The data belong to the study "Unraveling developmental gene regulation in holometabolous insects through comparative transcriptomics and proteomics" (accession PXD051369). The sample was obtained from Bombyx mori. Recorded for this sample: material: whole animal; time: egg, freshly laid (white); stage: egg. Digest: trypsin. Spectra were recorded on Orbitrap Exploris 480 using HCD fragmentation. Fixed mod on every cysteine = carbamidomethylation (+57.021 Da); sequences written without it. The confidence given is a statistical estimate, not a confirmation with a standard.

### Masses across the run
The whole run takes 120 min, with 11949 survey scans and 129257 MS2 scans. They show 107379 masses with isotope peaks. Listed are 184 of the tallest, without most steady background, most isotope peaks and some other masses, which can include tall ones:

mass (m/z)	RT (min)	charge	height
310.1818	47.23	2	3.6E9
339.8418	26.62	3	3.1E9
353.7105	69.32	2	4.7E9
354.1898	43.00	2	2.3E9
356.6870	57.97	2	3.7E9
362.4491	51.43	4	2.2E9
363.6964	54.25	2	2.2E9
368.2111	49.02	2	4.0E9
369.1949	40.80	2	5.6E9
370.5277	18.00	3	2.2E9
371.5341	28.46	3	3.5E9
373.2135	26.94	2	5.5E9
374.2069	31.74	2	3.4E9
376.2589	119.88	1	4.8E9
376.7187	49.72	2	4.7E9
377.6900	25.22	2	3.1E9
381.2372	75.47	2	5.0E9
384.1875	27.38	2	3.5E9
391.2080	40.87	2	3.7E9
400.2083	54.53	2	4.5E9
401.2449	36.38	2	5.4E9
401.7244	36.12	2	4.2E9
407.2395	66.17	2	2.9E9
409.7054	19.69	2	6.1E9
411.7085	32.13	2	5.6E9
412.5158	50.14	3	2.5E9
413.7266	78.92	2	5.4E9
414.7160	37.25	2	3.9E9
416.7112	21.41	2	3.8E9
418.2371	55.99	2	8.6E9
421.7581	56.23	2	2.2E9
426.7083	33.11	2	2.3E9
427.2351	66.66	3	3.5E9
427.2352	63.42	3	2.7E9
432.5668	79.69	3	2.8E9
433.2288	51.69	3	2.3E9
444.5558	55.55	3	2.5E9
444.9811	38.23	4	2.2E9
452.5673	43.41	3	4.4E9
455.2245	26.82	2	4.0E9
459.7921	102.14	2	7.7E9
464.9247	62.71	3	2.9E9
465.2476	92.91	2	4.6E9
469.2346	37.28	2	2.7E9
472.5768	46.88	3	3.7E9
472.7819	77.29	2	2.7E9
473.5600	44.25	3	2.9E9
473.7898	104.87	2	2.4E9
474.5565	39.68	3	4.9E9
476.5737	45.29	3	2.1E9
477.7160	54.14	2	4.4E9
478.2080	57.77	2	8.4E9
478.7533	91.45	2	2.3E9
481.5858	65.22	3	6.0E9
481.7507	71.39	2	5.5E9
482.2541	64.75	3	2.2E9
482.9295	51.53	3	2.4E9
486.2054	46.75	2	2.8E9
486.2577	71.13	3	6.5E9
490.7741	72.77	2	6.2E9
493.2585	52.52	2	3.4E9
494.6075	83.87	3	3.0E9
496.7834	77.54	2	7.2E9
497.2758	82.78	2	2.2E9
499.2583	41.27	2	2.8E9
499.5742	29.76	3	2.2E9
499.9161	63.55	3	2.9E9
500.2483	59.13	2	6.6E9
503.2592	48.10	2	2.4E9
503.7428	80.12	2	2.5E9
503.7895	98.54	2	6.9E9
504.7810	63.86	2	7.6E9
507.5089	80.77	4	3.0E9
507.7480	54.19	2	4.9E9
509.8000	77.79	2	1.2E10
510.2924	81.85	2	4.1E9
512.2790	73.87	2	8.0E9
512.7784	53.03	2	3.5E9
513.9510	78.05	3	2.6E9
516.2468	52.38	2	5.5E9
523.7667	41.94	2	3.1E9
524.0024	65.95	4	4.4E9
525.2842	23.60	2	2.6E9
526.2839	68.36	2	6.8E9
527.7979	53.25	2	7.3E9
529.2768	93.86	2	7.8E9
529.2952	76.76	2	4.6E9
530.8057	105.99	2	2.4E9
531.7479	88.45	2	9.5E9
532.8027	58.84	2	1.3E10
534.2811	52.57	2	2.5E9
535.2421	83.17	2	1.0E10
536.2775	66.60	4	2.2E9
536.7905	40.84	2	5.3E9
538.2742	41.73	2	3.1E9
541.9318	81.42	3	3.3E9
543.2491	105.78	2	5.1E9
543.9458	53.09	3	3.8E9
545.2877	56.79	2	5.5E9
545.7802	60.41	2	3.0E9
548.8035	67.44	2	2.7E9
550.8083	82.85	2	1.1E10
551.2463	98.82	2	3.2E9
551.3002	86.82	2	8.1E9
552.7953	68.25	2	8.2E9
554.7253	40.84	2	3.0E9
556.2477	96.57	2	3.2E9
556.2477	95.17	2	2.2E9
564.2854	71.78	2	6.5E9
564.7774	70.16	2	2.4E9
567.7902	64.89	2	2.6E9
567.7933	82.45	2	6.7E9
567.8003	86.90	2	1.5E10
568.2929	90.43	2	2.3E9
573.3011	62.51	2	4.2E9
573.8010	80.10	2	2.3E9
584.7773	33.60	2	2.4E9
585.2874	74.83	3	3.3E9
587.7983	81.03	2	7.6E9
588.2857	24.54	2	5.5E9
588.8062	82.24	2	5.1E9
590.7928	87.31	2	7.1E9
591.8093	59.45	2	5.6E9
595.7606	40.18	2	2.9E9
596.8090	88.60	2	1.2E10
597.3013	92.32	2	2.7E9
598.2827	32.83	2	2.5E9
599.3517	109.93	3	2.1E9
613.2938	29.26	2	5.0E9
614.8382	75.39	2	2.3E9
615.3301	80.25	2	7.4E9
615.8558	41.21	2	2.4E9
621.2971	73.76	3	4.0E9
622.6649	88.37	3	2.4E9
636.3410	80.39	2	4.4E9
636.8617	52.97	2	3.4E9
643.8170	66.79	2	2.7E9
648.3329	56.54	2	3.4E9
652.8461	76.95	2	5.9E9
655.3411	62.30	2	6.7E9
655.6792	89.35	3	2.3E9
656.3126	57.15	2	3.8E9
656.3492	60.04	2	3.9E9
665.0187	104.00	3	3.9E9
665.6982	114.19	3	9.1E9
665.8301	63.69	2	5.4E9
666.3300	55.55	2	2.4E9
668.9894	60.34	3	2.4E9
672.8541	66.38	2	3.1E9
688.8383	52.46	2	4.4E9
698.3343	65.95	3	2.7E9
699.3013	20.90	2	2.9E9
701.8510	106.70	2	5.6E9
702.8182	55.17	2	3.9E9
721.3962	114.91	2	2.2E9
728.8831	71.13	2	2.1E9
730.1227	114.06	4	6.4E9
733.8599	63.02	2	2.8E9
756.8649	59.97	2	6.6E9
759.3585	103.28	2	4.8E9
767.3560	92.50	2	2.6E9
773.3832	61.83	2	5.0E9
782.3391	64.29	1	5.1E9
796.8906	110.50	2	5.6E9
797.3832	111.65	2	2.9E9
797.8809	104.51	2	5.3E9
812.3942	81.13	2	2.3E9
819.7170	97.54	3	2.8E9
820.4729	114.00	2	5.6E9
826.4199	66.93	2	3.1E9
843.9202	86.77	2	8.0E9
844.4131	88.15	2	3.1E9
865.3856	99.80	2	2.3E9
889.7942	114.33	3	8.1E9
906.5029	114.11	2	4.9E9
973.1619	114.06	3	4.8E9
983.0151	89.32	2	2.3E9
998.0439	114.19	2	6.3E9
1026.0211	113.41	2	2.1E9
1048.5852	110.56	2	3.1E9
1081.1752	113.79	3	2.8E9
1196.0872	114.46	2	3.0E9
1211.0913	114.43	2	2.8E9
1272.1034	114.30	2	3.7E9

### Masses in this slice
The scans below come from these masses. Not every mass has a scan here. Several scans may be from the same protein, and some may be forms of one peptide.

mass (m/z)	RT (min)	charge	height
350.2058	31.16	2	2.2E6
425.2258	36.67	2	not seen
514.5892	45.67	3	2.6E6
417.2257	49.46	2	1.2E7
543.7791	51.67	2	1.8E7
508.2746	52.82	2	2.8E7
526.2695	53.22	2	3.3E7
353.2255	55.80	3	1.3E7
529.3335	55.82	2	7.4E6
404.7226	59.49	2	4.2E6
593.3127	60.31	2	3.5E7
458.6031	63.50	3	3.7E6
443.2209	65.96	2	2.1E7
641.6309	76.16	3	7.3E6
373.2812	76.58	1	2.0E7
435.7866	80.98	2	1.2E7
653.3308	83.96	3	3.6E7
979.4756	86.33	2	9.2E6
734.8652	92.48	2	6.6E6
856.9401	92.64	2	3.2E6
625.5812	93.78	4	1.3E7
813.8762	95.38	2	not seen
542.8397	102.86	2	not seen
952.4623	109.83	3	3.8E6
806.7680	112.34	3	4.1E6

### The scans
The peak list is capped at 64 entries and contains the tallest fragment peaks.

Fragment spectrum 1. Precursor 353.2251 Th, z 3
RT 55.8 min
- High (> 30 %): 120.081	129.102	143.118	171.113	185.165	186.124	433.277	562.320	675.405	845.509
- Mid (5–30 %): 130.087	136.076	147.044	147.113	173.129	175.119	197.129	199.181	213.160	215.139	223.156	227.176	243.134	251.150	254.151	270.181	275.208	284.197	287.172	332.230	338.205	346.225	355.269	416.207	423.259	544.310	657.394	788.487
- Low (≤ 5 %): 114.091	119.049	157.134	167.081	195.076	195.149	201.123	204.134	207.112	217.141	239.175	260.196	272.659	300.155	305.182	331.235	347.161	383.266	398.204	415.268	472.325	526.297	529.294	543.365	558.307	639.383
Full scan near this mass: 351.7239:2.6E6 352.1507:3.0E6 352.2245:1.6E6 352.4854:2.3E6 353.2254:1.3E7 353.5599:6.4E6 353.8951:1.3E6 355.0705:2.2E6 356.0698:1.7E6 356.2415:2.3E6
Call: VLGLIETGKK (prob. 99%)
Interpreted peaks: 143.12 (LG-CO internal), 185.17 (a(2)), 129.10 (y(1)-H2O), 675.41 (y(6)), 562.32 (y(5)), 433.28 (y(4)), 186.12 (GK internal), 171.11 (LG internal), 845.51 (y(8)), 147.11 (y(1)), 544.31 (y(5)-H2O), 199.18 (LI-CO internal), 332.23 (y(3)), 130.09 (y(1)-NH3), 213.16 (b(2)), 284.20 (LGL internal), 287.17 (TGK internal), 243.13 (IE internal), 270.18 (b(3)), 338.21 (y(6)^2+), 275.21 (y(2)), 215.14 (IE-CO internal), 788.49 (y(7)), 423.26 (y(8)^2+), 657.39 (y(6)-H2O), 227.18 (LI internal), 355.27 (a(4)), 415.27 (y(4)-H2O), 272.66 (y(5)-H2O^2+), 217.14 (y(4)^2+), 383.27 (b(4)), 195.15 (b(2)-H2O)

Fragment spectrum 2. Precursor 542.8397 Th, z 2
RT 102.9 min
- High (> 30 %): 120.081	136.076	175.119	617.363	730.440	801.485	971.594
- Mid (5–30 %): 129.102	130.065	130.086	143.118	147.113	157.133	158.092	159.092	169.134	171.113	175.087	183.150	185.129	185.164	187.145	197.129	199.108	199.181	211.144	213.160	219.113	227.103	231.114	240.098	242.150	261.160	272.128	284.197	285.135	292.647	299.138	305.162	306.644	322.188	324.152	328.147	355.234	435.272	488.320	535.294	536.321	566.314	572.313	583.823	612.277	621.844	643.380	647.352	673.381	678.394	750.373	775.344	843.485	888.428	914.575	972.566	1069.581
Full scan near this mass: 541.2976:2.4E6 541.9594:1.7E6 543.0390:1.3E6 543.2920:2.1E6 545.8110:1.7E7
Call: LGLALETVLR (prob. 99%)
Interpreted peaks: 801.49 (y(7)), 730.44 (y(6)), 175.12 (y(1)), 617.36 (y(5)), 971.59 (y(9)), 171.11 (b(2)), 488.32 (y(4)), 284.20 (b(3)), 143.12 (a(2)), 242.15 (GLA internal), 914.58 (y(8)), 158.09 (y(1)-NH3), 355.23 (b(4))
Looks chimeric with: LPETFHYLPPEIGHFITR/4 at m/z 542.54, with 211.14 (b(2)), 536.32 (y(4)), 673.38 (y(5)), 843.49 (y(7)), 888.43 (b(7)), 1069.58 (y(9))

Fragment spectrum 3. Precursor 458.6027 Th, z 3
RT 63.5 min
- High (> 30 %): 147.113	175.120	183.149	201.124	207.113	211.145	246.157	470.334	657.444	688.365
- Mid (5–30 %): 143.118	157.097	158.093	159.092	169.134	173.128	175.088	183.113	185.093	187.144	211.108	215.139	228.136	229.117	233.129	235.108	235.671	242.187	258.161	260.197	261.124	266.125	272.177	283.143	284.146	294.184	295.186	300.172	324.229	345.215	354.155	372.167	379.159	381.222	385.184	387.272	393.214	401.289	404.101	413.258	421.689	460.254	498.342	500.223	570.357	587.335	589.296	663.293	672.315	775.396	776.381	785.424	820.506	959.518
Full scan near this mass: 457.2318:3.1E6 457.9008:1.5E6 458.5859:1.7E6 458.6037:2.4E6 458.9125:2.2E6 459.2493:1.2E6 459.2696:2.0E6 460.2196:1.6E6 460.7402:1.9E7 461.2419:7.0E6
Call: SFHQYLKPLIK (prob. 99%)
Interpreted peaks: 147.11 (y(1)), 207.11 (a(2)), 470.33 (y(4)), 500.22 (b(4)), 260.20 (y(2)), 187.14 (y(3)^2+), 663.29 (b(5)), 372.17 (b(3)), 776.38 (b(6)), 235.11 (b(2)), 235.67 (y(4)^2+), 324.23 (PLI internal), 354.16 (b(3)-H2O), 570.36 (y(9)^2+), 242.19 (y(2)-H2O)

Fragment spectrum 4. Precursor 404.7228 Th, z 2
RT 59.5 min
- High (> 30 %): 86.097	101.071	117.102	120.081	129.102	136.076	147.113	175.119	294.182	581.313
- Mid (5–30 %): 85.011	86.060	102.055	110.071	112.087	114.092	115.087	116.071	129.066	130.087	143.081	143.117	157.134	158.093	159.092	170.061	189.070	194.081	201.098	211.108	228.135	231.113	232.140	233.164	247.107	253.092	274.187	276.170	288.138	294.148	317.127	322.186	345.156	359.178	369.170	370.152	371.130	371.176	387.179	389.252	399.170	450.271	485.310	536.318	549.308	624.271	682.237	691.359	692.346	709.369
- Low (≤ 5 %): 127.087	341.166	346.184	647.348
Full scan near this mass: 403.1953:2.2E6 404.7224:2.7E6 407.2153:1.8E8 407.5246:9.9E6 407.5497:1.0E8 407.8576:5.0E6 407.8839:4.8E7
Call: VQMGVFK (prob. 99%)
Interpreted peaks: 120.08 (F immonium), 129.10 (y(1)-H2O), 294.18 (y(2)), 101.07 (Q immonium), 581.31 (y(5)), 147.11 (y(1)), 692.35 (y(6)-NH3), 288.14 (MGV internal), 228.14 (b(2)), 130.09 (y(1)-NH3), 450.27 (y(4)), 211.11 (b(2)-NH3), 709.37 (y(6)), 276.17 (y(2)-H2O), 399.17 (b(4)-NH3), 359.18 (b(3)), 317.13 (QMG internal), 341.17 (b(3)-H2O)

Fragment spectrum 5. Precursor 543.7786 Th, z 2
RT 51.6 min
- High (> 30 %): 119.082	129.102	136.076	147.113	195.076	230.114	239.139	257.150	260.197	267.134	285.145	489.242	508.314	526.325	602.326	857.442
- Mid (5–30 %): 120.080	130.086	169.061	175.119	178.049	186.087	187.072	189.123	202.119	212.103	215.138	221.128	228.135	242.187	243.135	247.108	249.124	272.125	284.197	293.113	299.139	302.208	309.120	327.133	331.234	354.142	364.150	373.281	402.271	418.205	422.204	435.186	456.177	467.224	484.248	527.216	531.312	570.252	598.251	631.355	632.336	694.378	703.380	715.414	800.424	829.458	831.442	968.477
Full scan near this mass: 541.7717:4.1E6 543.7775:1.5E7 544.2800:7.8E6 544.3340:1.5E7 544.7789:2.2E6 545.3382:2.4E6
Call: EGANLLAGGER (prob. 99%)
Interpreted peaks: 230.11 (a(3)), 489.24 (y(5)), 602.33 (y(6)), 418.21 (y(4)), 467.22 (b(5)-H2O), 715.41 (y(7)), 354.14 (b(4)-H2O), 175.12 (y(1)), 829.46 (y(8)), 187.07 (b(2)), 169.06 (b(2)-H2O)
Looks chimeric with: TQYYEAAIK/2 at m/z 543.78, with 147.11 (y(1)), 260.20 (y(2)), 331.23 (y(3)), 402.27 (y(4)), 531.31 (y(5)), 694.38 (y(6)), 857.44 (y(7))

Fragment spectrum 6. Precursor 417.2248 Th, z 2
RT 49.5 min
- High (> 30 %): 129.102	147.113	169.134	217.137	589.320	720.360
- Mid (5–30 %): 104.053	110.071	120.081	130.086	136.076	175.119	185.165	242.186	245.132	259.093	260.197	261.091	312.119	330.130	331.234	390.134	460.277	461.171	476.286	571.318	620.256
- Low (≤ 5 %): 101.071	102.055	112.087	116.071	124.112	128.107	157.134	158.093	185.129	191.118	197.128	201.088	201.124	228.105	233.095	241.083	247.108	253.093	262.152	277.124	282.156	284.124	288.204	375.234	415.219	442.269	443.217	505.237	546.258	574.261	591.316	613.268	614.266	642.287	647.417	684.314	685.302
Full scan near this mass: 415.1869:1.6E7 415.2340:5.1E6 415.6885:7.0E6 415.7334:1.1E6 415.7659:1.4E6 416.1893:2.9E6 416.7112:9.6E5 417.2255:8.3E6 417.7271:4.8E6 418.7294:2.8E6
Call: LMEEALK (prob. 99%)
Interpreted peaks: 720.36 (y(6)), 217.14 (a(2)), 589.32 (y(5)), 147.11 (y(1)), 129.10 (y(1)-H2O), 330.13 (EEA internal), 260.20 (y(2)), 331.23 (y(3)), 461.17 (MEEA internal), 130.09 (y(1)-NH3), 460.28 (y(4)), 104.05 (M immonium), 261.09 (ME internal), 390.13 (MEE internal), 312.12 (EEA-H2O internal), 259.09 (EE internal), 245.13 (b(2)), 242.19 (y(2)-H2O), 442.27 (y(4)-H2O), 102.06 (E immonium), 233.10 (ME-CO internal), 157.13 (AL-CO internal), 443.22 (EEAL internal), 201.09 (EA internal), 241.08 (EE-H2O internal), 185.13 (AL internal)

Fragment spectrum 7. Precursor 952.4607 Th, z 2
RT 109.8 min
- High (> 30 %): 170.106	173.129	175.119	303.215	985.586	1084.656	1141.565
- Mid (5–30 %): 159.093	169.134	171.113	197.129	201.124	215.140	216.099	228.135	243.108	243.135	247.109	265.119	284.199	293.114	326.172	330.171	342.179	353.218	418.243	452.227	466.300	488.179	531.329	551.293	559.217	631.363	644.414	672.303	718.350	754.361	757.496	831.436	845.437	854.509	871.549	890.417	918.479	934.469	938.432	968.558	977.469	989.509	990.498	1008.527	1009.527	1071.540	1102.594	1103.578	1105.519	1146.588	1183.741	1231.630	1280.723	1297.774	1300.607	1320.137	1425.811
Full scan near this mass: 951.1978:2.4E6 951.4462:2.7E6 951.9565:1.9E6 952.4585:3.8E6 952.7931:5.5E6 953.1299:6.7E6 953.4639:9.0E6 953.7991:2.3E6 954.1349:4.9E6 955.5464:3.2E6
Call: LGFNTANN[+0.9840]GFLGFNNFR (prob. 60%)
Interpreted peaks: 175.12 (y(1)), 1071.54 (y(9)), 1300.61 (y(11)), 718.35 (b(7)), 171.11 (b(2)), 754.36 (y(6))

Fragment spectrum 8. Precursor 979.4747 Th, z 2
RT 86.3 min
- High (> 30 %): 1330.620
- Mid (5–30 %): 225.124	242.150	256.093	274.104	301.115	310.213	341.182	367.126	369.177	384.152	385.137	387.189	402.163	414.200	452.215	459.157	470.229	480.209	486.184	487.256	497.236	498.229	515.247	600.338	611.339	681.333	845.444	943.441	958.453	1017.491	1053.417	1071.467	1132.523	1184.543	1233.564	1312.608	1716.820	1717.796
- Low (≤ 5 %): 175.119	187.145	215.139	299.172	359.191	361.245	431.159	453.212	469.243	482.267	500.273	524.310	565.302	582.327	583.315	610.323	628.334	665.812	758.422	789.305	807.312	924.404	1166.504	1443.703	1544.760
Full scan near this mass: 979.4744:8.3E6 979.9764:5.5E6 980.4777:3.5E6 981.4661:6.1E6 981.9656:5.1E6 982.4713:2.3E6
Call: IQGDTIPTDGDSFSYTLK (prob. 99%)
Interpreted peaks: 1330.62 (y(12)), 242.15 (b(2)), 497.24 (b(5)-H2O), 515.25 (b(5)), 274.10 (GDT internal), 845.44 (y(7)), 1017.49 (y(9)), 301.12 (QGD internal), 611.34 (y(5)), 1312.61 (y(12)-H2O), 414.20 (b(4)), 486.18 (PTDGD internal), 387.19 (GDTI internal), 225.12 (b(2)-NH3), 402.16 (QGDT internal), 487.26 (a(5)), 943.44 (y(8)-NH3), 256.09 (GDT-H2O internal), 600.34 (a(6)), 1132.52 (y(10)), 1233.56 (y(11)), 1443.70 (y(13)), 524.31 (y(4)), 299.17 (b(3)), 361.25 (y(3)), 610.32 (b(6)-H2O), 628.33 (b(6)), 215.14 (TI internal), 665.81 (y(12)^2+), 187.15 (TI-CO internal), 1544.76 (y(14))

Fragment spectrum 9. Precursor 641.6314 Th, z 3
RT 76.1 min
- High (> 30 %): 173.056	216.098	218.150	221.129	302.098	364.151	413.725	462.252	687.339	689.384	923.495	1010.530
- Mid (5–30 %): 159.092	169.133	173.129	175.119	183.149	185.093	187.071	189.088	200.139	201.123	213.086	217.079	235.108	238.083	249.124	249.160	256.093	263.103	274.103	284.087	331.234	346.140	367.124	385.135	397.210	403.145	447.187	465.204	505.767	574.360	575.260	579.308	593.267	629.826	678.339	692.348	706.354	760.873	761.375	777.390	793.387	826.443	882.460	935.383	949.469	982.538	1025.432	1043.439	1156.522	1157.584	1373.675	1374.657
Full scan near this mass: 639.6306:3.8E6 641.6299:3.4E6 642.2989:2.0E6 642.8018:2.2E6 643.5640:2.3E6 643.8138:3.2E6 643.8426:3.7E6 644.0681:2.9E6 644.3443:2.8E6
Call: DGETFDTFSPHDGSVIAK (prob. 99%)
Interpreted peaks: 923.50 (y(9)), 173.06 (b(2)), 221.13 (TF-CO internal), 218.15 (y(2)), 302.10 (b(3)), 462.25 (y(9)^2+), 1010.53 (y(10)), 687.34 (y(13)^2+), 364.15 (TFD internal), 413.73 (y(8)^2+), 689.38 (y(7)), 826.44 (y(8)), 346.14 (TFD-H2O internal), 249.12 (TF internal), 263.10 (FD internal), 187.07 (GE internal), 385.14 (b(4)-H2O), 505.77 (y(10)^2+), 574.36 (y(6)), 284.09 (b(3)-H2O), 403.15 (b(4)), 331.23 (y(3)), 274.10 (a(3)), 761.38 (y(14)^2+ isotope), 185.09 (SP internal), 593.27 (PHDGSV internal), 629.83 (y(12)^2+), 235.11 (FS internal), 200.14 (y(2)-H2O), 678.34 (y(13)-H2O^2+), 201.12 (y(2)-NH3), 760.87 (y(14)^2+), 1373.68 (y(13))

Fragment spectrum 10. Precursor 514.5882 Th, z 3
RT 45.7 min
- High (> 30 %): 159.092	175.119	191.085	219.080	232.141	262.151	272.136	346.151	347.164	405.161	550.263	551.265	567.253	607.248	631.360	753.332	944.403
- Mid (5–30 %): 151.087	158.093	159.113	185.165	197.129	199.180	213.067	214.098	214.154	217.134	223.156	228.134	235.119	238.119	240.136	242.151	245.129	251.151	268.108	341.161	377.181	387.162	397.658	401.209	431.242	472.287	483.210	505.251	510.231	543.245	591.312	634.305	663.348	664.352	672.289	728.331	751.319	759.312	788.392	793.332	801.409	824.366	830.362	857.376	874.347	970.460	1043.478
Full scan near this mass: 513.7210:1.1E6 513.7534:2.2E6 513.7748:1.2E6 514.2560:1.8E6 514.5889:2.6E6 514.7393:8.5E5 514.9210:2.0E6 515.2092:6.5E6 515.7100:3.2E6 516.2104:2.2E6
Call: ASVQLVNASEAHCR (prob. 90%)
Interpreted peaks: 175.12 (y(1)), 944.40 (y(8)), 759.31 (y(6)), 830.36 (y(7)), 158.09 (y(1)-NH3), 543.25 (y(4)), 1043.48 (y(9)), 672.29 (y(5)), 634.31 (y(11)-NH3^2+), 240.14 (b(3)-H2O)

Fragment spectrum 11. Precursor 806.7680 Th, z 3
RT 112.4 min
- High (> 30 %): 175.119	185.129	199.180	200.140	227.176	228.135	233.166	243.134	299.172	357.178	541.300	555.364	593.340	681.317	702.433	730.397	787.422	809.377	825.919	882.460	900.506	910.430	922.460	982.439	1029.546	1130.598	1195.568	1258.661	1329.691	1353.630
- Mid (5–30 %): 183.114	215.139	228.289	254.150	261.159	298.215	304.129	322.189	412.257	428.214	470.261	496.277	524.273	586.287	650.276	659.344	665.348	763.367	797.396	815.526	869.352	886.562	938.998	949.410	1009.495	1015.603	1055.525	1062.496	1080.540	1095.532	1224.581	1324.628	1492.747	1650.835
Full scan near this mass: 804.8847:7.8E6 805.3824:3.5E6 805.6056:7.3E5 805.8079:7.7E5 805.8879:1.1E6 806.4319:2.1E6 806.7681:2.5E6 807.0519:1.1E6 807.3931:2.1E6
Call: ALNLEIIGTYAQTELGHGTFLR isolated at M+1 (prob. 99%)
Interpreted peaks: 299.17 (b(3)), 787.42 (y(7)), 1130.60 (y(10)), 228.14 (LN internal), 175.12 (y(1)), 1258.66 (y(11)), 199.18 (II-CO internal), 185.13 (b(2)), 1329.69 (y(12)), 233.17 (FL-CO internal), 900.51 (y(8)), 357.18 (NLE internal), 1029.55 (y(9)), 593.34 (y(5)), 200.14 (LN-CO internal), 243.13 (LE internal), 825.92 (y(15)^2+), 730.40 (y(6)), 227.18 (II internal), 541.30 (b(5)), 882.46 (y(16)^2+), 524.27 (b(5)-NH3), 1650.84 (y(15)), 1492.75 (y(13)), 412.26 (b(4)), 261.16 (FL internal), 665.35 (y(12)^2+), 797.40 (y(14)^2+), 215.14 (LE-CO internal), 939.00 (y(17)^2+), 470.26 (LNLE internal)

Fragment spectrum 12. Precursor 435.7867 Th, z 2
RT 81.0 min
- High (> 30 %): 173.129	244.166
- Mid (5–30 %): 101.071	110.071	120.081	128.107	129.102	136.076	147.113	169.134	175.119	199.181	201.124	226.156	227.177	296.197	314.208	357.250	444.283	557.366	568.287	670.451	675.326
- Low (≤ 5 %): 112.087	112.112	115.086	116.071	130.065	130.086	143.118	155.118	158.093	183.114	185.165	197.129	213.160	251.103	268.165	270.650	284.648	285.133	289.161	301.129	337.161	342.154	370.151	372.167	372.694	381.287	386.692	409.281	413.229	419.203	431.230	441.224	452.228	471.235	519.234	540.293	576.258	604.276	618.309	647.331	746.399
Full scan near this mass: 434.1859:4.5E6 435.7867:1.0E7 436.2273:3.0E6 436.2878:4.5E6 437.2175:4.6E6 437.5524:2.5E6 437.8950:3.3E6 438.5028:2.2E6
Call: TVIISLPK (prob. 99%)
Interpreted peaks: 173.13 (a(2)), 244.17 (y(2)), 201.12 (b(2)), 670.45 (y(6)), 557.37 (y(5)), 314.21 (b(3)), 296.20 (b(3)-H2O), 444.28 (y(4)), 129.10 (y(1)-H2O), 199.18 (II-CO internal), 227.18 (II internal), 226.16 (y(2)-H2O), 147.11 (y(1)), 357.25 (y(3)), 409.28 (b(4)-H2O), 185.17 (VI-CO internal), 213.16 (VI internal), 183.11 (b(2)-H2O), 130.09 (y(1)-NH3)

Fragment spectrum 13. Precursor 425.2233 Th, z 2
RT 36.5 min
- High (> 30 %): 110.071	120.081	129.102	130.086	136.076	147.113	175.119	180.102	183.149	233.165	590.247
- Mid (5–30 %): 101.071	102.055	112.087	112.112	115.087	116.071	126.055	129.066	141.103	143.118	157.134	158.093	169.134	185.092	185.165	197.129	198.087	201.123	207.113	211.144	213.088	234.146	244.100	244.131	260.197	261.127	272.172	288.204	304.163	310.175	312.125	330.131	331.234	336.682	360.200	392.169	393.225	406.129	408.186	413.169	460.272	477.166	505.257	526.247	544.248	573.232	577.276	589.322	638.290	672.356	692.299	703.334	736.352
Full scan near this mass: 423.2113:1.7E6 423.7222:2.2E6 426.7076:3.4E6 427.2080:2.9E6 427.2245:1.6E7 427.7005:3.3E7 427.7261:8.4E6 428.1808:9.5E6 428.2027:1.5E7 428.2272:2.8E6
Relative to scan 6, the neutral mass is about 16.00 Da heavier. Shared peaks include that scan's y(1), y(2), y(3), y(4) and y(5). Moved by the same mass: that scan's b(2) to 261.13, y(6) to 736.35.
Call: LM[+15.9949]EEALK (prob. 99%)
Interpreted peaks: 129.10 (y(1)-H2O), 147.11 (y(1)), 130.09 (y(1)-NH3), 590.25 (b(5)), 736.35 (y(6)), 589.32 (y(5)), 672.36 (y(6)-CH4SO), 197.13 (b(2)-CH4SO), 330.13 (EEA internal), 393.23 (parent-CH4SO^2+), 102.06 (E immonium), 331.23 (y(3)), 703.33 (b(6)), 477.17 (M[+15.9949]EEA internal), 406.13 (M[+15.9949]EE internal), 460.27 (y(4)), 260.20 (y(2)), 261.13 (b(2))

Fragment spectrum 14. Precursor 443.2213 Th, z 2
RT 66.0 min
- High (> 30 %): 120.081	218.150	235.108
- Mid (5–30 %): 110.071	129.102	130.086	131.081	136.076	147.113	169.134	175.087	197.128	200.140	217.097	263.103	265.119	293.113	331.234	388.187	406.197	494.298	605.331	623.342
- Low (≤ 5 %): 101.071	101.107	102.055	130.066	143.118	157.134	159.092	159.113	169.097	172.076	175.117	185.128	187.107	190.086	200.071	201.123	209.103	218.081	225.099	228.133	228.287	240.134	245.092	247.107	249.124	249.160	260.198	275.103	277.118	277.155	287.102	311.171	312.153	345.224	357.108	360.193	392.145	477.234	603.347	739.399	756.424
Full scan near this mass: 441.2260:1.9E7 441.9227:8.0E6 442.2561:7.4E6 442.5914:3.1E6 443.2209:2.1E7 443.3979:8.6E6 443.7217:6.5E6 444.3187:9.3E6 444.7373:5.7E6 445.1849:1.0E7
Call: DFEYLAK (prob. 99%)
Interpreted peaks: 235.11 (a(2)), 120.08 (F immonium), 218.15 (y(2)), 147.11 (y(1)), 623.34 (y(5)), 494.30 (y(4)), 129.10 (y(1)-H2O), 293.11 (EY internal), 331.23 (y(3)), 136.08 (Y immonium), 130.09 (y(1)-NH3), 605.33 (y(5)-H2O), 265.12 (EY-CO internal), 263.10 (b(2)), 406.20 (EYL internal), 200.14 (y(2)-H2O), 388.19 (EYL-H2O internal), 277.16 (YL internal), 245.09 (b(2)-H2O), 249.16 (YL-CO internal), 102.06 (E immonium), 277.12 (FE internal), 249.12 (FE-CO internal), 392.15 (b(3)), 157.13 (LA-CO internal), 185.13 (LA internal), 275.10 (EY-H2O internal), 201.12 (y(2)-NH3), 101.11 (K immonium), 477.23 (EYLA internal)

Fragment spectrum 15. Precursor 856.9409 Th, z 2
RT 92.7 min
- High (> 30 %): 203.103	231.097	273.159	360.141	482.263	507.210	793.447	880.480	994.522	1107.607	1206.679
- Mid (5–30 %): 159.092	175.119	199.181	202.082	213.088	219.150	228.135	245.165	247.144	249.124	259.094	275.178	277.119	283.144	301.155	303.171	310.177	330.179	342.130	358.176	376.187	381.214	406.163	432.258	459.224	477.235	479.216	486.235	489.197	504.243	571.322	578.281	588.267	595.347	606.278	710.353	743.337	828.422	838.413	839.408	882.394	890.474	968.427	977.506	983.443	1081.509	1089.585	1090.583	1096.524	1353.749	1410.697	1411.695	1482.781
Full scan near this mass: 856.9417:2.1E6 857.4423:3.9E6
Call: TEEFVLNSPTLTAYK (prob. 99%)
Interpreted peaks: 360.14 (b(3)), 231.10 (b(2)), 1107.61 (y(10)), 994.52 (y(9)), 793.45 (y(7)), 203.10 (a(2)), 507.21 (b(4)), 880.48 (y(8)), 1206.68 (y(11)), 482.26 (y(4)), 277.12 (EF internal), 479.22 (a(4)), 310.18 (y(2)), 249.12 (EF-CO internal), 1353.75 (y(12)), 381.21 (y(3)), 219.15 (FV-CO internal), 595.35 (y(5)), 1090.58 (y(10)-NH3), 247.14 (FV internal), 342.13 (b(3)-H2O), 606.28 (b(5)), 376.19 (EFV internal), 406.16 (EEF internal), 489.20 (b(4)-H2O), 213.09 (b(2)-H2O), 578.28 (a(5)), 259.09 (EE internal), 228.14 (LN internal), 202.08 (NS internal), 358.18 (EFV-H2O internal), 588.27 (b(5)-H2O), 1482.78 (y(13))

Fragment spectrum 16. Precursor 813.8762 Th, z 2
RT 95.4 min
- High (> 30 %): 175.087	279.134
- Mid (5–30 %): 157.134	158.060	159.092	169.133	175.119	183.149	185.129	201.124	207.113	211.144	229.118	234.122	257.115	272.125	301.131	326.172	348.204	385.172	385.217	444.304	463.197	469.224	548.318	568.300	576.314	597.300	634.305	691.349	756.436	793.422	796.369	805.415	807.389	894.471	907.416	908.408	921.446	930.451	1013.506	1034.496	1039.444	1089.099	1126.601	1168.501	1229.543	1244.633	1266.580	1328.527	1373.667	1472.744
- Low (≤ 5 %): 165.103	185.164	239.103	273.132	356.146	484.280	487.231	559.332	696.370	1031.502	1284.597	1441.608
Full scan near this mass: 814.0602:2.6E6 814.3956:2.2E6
Call: AILCEMSWAEMQR isolated at M+2 (prob. 40%)
Interpreted peaks: 159.09 (W immonium), 175.12 (y(1)), 157.13 (a(2)), 185.13 (b(2)), 907.42 (y(7)), 634.31 (y(5))

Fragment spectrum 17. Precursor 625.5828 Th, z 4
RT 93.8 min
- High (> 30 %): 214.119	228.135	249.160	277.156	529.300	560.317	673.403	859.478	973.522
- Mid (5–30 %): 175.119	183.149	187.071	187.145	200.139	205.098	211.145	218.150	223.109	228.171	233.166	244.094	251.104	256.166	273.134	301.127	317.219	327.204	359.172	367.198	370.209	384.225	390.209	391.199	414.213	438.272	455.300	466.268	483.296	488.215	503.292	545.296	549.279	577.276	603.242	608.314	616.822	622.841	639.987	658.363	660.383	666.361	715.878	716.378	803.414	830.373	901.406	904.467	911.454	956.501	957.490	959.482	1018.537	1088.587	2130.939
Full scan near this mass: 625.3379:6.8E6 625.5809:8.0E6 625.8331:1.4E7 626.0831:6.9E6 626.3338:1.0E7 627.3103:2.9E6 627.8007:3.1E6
Call: GVVNIVPGFGEDAGVALTHHPDVAK (prob. 99%)
Interpreted peaks: 228.14 (AGV internal), 529.30 (y(5)), 327.20 (VNI internal), 200.14 (y(2)-H2O), 666.36 (y(6)), 1088.59 (y(10)), 603.24 (PGFGED internal), 483.30 (b(5)), 904.47 (y(8)), 959.48 (y(19)^2+), 622.84 (y(12)^2+), 218.15 (y(2)), 466.27 (b(5)-NH3), 228.17 (a(3)), 803.41 (y(7)), 317.22 (y(3)), 716.38 (y(14)^2+ isotope), 256.17 (b(3)), 715.88 (y(14)^2+), 658.36 (y(13)^2+), 455.30 (a(5)), 488.22 (PGFGE internal), 244.09 (DAG internal), 370.21 (b(4)), 359.17 (PGFG internal), 639.99 (y(19)^3+)

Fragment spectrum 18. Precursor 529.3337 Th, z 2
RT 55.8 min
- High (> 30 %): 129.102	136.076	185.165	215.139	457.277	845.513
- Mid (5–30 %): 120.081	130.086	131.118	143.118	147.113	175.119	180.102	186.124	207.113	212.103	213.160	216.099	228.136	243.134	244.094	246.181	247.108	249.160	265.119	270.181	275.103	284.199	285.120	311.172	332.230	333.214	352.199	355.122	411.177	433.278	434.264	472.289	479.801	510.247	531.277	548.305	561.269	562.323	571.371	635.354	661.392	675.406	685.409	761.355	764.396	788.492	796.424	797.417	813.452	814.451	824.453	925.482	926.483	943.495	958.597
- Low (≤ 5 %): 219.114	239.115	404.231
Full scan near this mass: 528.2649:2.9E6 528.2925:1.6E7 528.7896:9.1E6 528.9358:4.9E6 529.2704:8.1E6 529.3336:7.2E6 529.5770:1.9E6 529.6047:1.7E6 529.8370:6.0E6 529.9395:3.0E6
Same neutral mass as scan 1, in a different charge state and at about the same time. The peaks in common include scan 1's b(3), y(1), y(3), y(4), y(5), y(6), y(7) and y(8).
Call: VLGLIETGKK (prob. 99%)
Interpreted peaks: 845.51 (y(8)), 185.17 (a(2)), 129.10 (y(1)-H2O), 147.11 (y(1)), 675.41 (y(6)), 213.16 (b(2)), 270.18 (b(3)), 958.60 (y(9)), 562.32 (y(5)), 130.09 (y(1)-NH3), 433.28 (y(4)), 788.49 (y(7)), 332.23 (y(3)), 284.20 (LGL internal), 479.80 (y(9)^2+)

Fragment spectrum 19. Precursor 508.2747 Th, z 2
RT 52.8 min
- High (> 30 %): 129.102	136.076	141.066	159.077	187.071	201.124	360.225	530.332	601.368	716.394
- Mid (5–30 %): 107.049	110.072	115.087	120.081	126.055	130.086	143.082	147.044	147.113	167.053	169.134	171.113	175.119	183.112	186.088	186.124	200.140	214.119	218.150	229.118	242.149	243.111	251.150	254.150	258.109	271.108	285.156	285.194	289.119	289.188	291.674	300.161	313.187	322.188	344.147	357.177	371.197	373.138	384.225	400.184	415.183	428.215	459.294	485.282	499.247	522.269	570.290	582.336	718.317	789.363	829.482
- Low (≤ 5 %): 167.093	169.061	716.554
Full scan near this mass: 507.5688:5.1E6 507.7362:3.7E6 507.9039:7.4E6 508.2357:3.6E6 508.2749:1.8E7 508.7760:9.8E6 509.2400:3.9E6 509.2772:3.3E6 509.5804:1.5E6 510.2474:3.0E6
Call: ADIDAAVAAAK (prob. 99%)
Interpreted peaks: 716.39 (y(8)), 601.37 (y(7)), 187.07 (b(2)), 201.12 (y(2)-NH3), 129.10 (y(1)-H2O), 530.33 (y(6)), 360.23 (y(4)), 159.08 (a(2)), 229.12 (DI internal), 147.11 (y(1)), 258.11 (DAA internal), 289.19 (y(3)), 459.29 (y(5)), 218.15 (y(2)), 829.48 (y(9)), 357.18 (DAAV internal), 313.19 (AAVA internal), 242.15 (AAV internal), 130.09 (y(1)-NH3), 143.08 (AA internal), 200.14 (y(2)-H2O), 115.09 (AA-CO internal), 171.11 (AV internal), 415.18 (b(4)), 344.15 (DID internal), 214.12 (AAA internal), 169.06 (b(2)-H2O)

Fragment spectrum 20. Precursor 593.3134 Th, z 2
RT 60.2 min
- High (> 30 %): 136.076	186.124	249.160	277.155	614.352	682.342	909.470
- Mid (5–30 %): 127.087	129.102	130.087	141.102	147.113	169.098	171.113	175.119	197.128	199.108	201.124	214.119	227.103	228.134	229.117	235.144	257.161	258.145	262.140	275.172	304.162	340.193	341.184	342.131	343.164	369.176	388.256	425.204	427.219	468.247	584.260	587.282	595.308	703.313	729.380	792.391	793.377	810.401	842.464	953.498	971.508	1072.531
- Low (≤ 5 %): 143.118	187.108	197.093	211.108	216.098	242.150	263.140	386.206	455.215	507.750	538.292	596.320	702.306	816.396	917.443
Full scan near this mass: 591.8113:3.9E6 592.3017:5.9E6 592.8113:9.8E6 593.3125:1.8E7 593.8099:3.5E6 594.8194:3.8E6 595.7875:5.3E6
Call: LYVQSGIYDK (prob. 99%)
Interpreted peaks: 136.08 (Y immonium), 249.16 (a(2)), 277.16 (b(2)), 909.47 (y(8)), 682.34 (y(6)), 425.20 (y(3)), 793.38 (y(7)-NH3), 810.40 (y(7)), 147.11 (y(1)), 258.15 (SGI internal), 262.14 (y(2)), 129.10 (y(1)-H2O), 595.31 (y(5)), 228.13 (VQ internal), 1072.53 (y(9)), 235.14 (YV-CO internal), 792.39 (y(7)-H2O), 130.09 (y(1)-NH3), 171.11 (GI internal), 538.29 (y(4)), 263.14 (YV internal), 143.12 (GI-CO internal), 386.21 (QSGI internal), 216.10 (QS internal)

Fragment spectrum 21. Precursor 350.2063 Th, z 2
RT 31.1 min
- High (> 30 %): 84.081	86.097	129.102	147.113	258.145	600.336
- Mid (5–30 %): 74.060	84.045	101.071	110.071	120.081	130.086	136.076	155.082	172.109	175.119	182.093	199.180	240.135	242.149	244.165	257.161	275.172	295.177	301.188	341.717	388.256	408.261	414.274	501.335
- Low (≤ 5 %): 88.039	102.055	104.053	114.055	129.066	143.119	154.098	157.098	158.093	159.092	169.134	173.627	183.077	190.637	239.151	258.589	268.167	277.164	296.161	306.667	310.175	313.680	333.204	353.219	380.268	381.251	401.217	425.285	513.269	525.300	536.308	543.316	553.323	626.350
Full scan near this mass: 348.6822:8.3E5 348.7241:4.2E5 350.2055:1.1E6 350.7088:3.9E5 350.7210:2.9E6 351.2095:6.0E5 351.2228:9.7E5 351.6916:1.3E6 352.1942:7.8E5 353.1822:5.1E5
Call: VGEIGPK (prob. 99%)
Interpreted peaks: 86.10 (L/I immonium), 129.10 (a(2)), 84.08 (K-NH3 immonium), 600.34 (y(6)), 258.15 (a(3)), 147.11 (y(1)), 84.05 (E-H2O immonium), 130.09 (y(1)-NH3), 155.08 (GP internal), 301.19 (y(3)), 244.17 (y(2)), 414.27 (y(4)), 102.06 (E immonium), 268.17 (IGP internal), 157.10 (b(2)), 543.32 (y(5)), 525.30 (y(5)-H2O)

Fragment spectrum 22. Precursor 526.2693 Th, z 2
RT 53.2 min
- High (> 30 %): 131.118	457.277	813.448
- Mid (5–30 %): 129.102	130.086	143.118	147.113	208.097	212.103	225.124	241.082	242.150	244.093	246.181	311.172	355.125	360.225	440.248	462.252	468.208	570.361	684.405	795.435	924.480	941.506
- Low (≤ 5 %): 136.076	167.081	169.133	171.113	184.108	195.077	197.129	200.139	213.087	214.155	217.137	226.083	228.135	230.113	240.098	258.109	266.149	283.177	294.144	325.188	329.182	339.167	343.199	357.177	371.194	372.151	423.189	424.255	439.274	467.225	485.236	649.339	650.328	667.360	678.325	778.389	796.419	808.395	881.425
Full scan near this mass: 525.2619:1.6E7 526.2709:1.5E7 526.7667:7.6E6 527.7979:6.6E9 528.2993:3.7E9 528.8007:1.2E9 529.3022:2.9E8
Call: AVEAYLEEK (prob. 50%)
Interpreted peaks: 147.11 (y(1)), 143.12 (a(2)), 129.10 (y(1)-H2O), 130.09 (y(1)-NH3), 343.20 (a(4)), 371.19 (b(4)), 171.11 (b(2)), 136.08 (Y immonium), 881.43 (y(7))

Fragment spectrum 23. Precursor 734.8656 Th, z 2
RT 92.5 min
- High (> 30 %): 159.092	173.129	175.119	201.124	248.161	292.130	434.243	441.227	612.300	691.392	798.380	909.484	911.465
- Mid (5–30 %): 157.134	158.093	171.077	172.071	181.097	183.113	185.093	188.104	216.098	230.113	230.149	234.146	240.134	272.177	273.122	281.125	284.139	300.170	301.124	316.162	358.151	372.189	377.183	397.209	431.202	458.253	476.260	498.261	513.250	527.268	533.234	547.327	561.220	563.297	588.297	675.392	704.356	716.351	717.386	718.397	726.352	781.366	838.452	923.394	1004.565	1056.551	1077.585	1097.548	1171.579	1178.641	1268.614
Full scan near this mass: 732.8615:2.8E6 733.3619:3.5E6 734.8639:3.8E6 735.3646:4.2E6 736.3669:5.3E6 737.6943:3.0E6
Call: VTGNWLWNTYSK (prob. 99%)
Interpreted peaks: 159.09 (W immonium), 798.38 (y(6)), 173.13 (a(2)), 911.47 (y(7)), 201.12 (b(2)), 612.30 (y(5)), 234.15 (y(2)), 498.26 (y(4)), 1268.61 (y(10)), 397.21 (y(3)), 1097.55 (y(8)), 273.12 (TGN internal), 726.35 (parent-NH3^2+), 358.15 (GNW internal), 240.13 (b(3)-H2O), 372.19 (b(4)), 183.11 (b(2)-H2O), 230.15 (a(3))

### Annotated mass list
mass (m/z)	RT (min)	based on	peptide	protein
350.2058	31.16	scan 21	VGEIGPK	Acyl-coenzyme A oxidase (A0A8R2AS21)
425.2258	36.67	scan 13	LM[+15.9949]EEALK	Acyl-coenzyme A oxidase (A0A8R2AS21)
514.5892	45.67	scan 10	ASVQLVNASEAHCR	Acyl-coenzyme A oxidase (A0A8R2AS21)
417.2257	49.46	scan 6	LMEEALK	Acyl-coenzyme A oxidase (A0A8R2AS21)
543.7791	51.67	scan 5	EGANLLAGGER	Aldehyde dehydrogenase domain-containing protein (A0A8R2APB6)
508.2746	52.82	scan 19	ADIDAAVAAAK	Aldehyde dehydrogenase domain-containing protein (A0A8R2APB6)
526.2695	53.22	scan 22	AVEAYLEEK (uncertain)	Aldehyde dehydrogenase domain-containing protein (A0A8R2APB6), if the peptide is right
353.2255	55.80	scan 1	VLGLIETGKK	Aldehyde dehydrogenase domain-containing protein (A0A8R2APB6)
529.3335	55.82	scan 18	VLGLIETGKK	Aldehyde dehydrogenase domain-containing protein (A0A8R2APB6)
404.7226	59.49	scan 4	VQMGVFK	Acyl-coenzyme A oxidase (A0A8R2AS21)
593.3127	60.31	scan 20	LYVQSGIYDK	Aldehyde dehydrogenase domain-containing protein (A0A8R2APB6)
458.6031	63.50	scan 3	SFHQYLKPLIK	Acyl-coenzyme A oxidase (A0A8R2AS21)
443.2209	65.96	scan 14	DFEYLAK	Aldehyde dehydrogenase domain-containing protein (A0A8R2APB6)
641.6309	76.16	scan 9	DGETFDTFSPHDGSVIAK	Aldehyde dehydrogenase domain-containing protein (A0A8R2APB6)
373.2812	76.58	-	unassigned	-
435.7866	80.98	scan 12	TVIISLPK	Aldehyde dehydrogenase domain-containing protein (A0A8R2APB6)
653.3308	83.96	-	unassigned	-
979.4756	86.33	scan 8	IQGDTIPTDGDSFSYTLK	Aldehyde dehydrogenase domain-containing protein (A0A8R2APB6)
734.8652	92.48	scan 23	VTGNWLWNTYSK	Acyl-coenzyme A oxidase (A0A8R2AS21)
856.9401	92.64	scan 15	TEEFVLNSPTLTAYK	Acyl-coenzyme A oxidase (A0A8R2AS21)
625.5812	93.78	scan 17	GVVNIVPGFGEDAGVALTHHPDVAK	Aldehyde dehydrogenase domain-containing protein (A0A8R2APB6)
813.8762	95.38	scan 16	AILCEMSWAEMQR isolated at M+2 (only a guess)	Acyl-coenzyme A oxidase (A0A8R2AS21), if the peptide is right
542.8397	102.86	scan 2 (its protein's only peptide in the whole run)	LGLALETVLR	Glycosylphosphatidylinositol anchor attachment 1 protein (A0A8R2ANM2) (rests on one peptide)
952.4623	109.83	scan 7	LGFNTANN[+0.9840]GFLGFNNFR (uncertain)	Acyl-coenzyme A oxidase (A0A8R2AS21), if the peptide is right
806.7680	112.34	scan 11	ALNLEIIGTYAQTELGHGTFLR isolated at M+1	Acyl-coenzyme A oxidase (A0A8R2AS21)

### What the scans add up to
- Scans 1, 5, 8, 9, 12, 14, 17, 18, 19 and 20: 9 peptides of Aldehyde dehydrogenase domain-containing protein (101740694, A0A8R2APB6). These scans cover residues 21-38, 45-55, 86-92, 126-143, 203-227, 295-304, 340-360 and 477-484 of its 486 residues. Scan 22 may belong here too.
- Scans 3, 4, 6, 10, 11, 13, 15, 21 and 23: 8 peptides of Acyl-coenzyme A oxidase (101744530, A0A8R2AS21). These scans cover residues 101-107, 139-160, 172-186, 235-241, 355-366, 521-534, 637-643 and 654-664 of its 667 residues. Scans 7 and 16 may belong here too.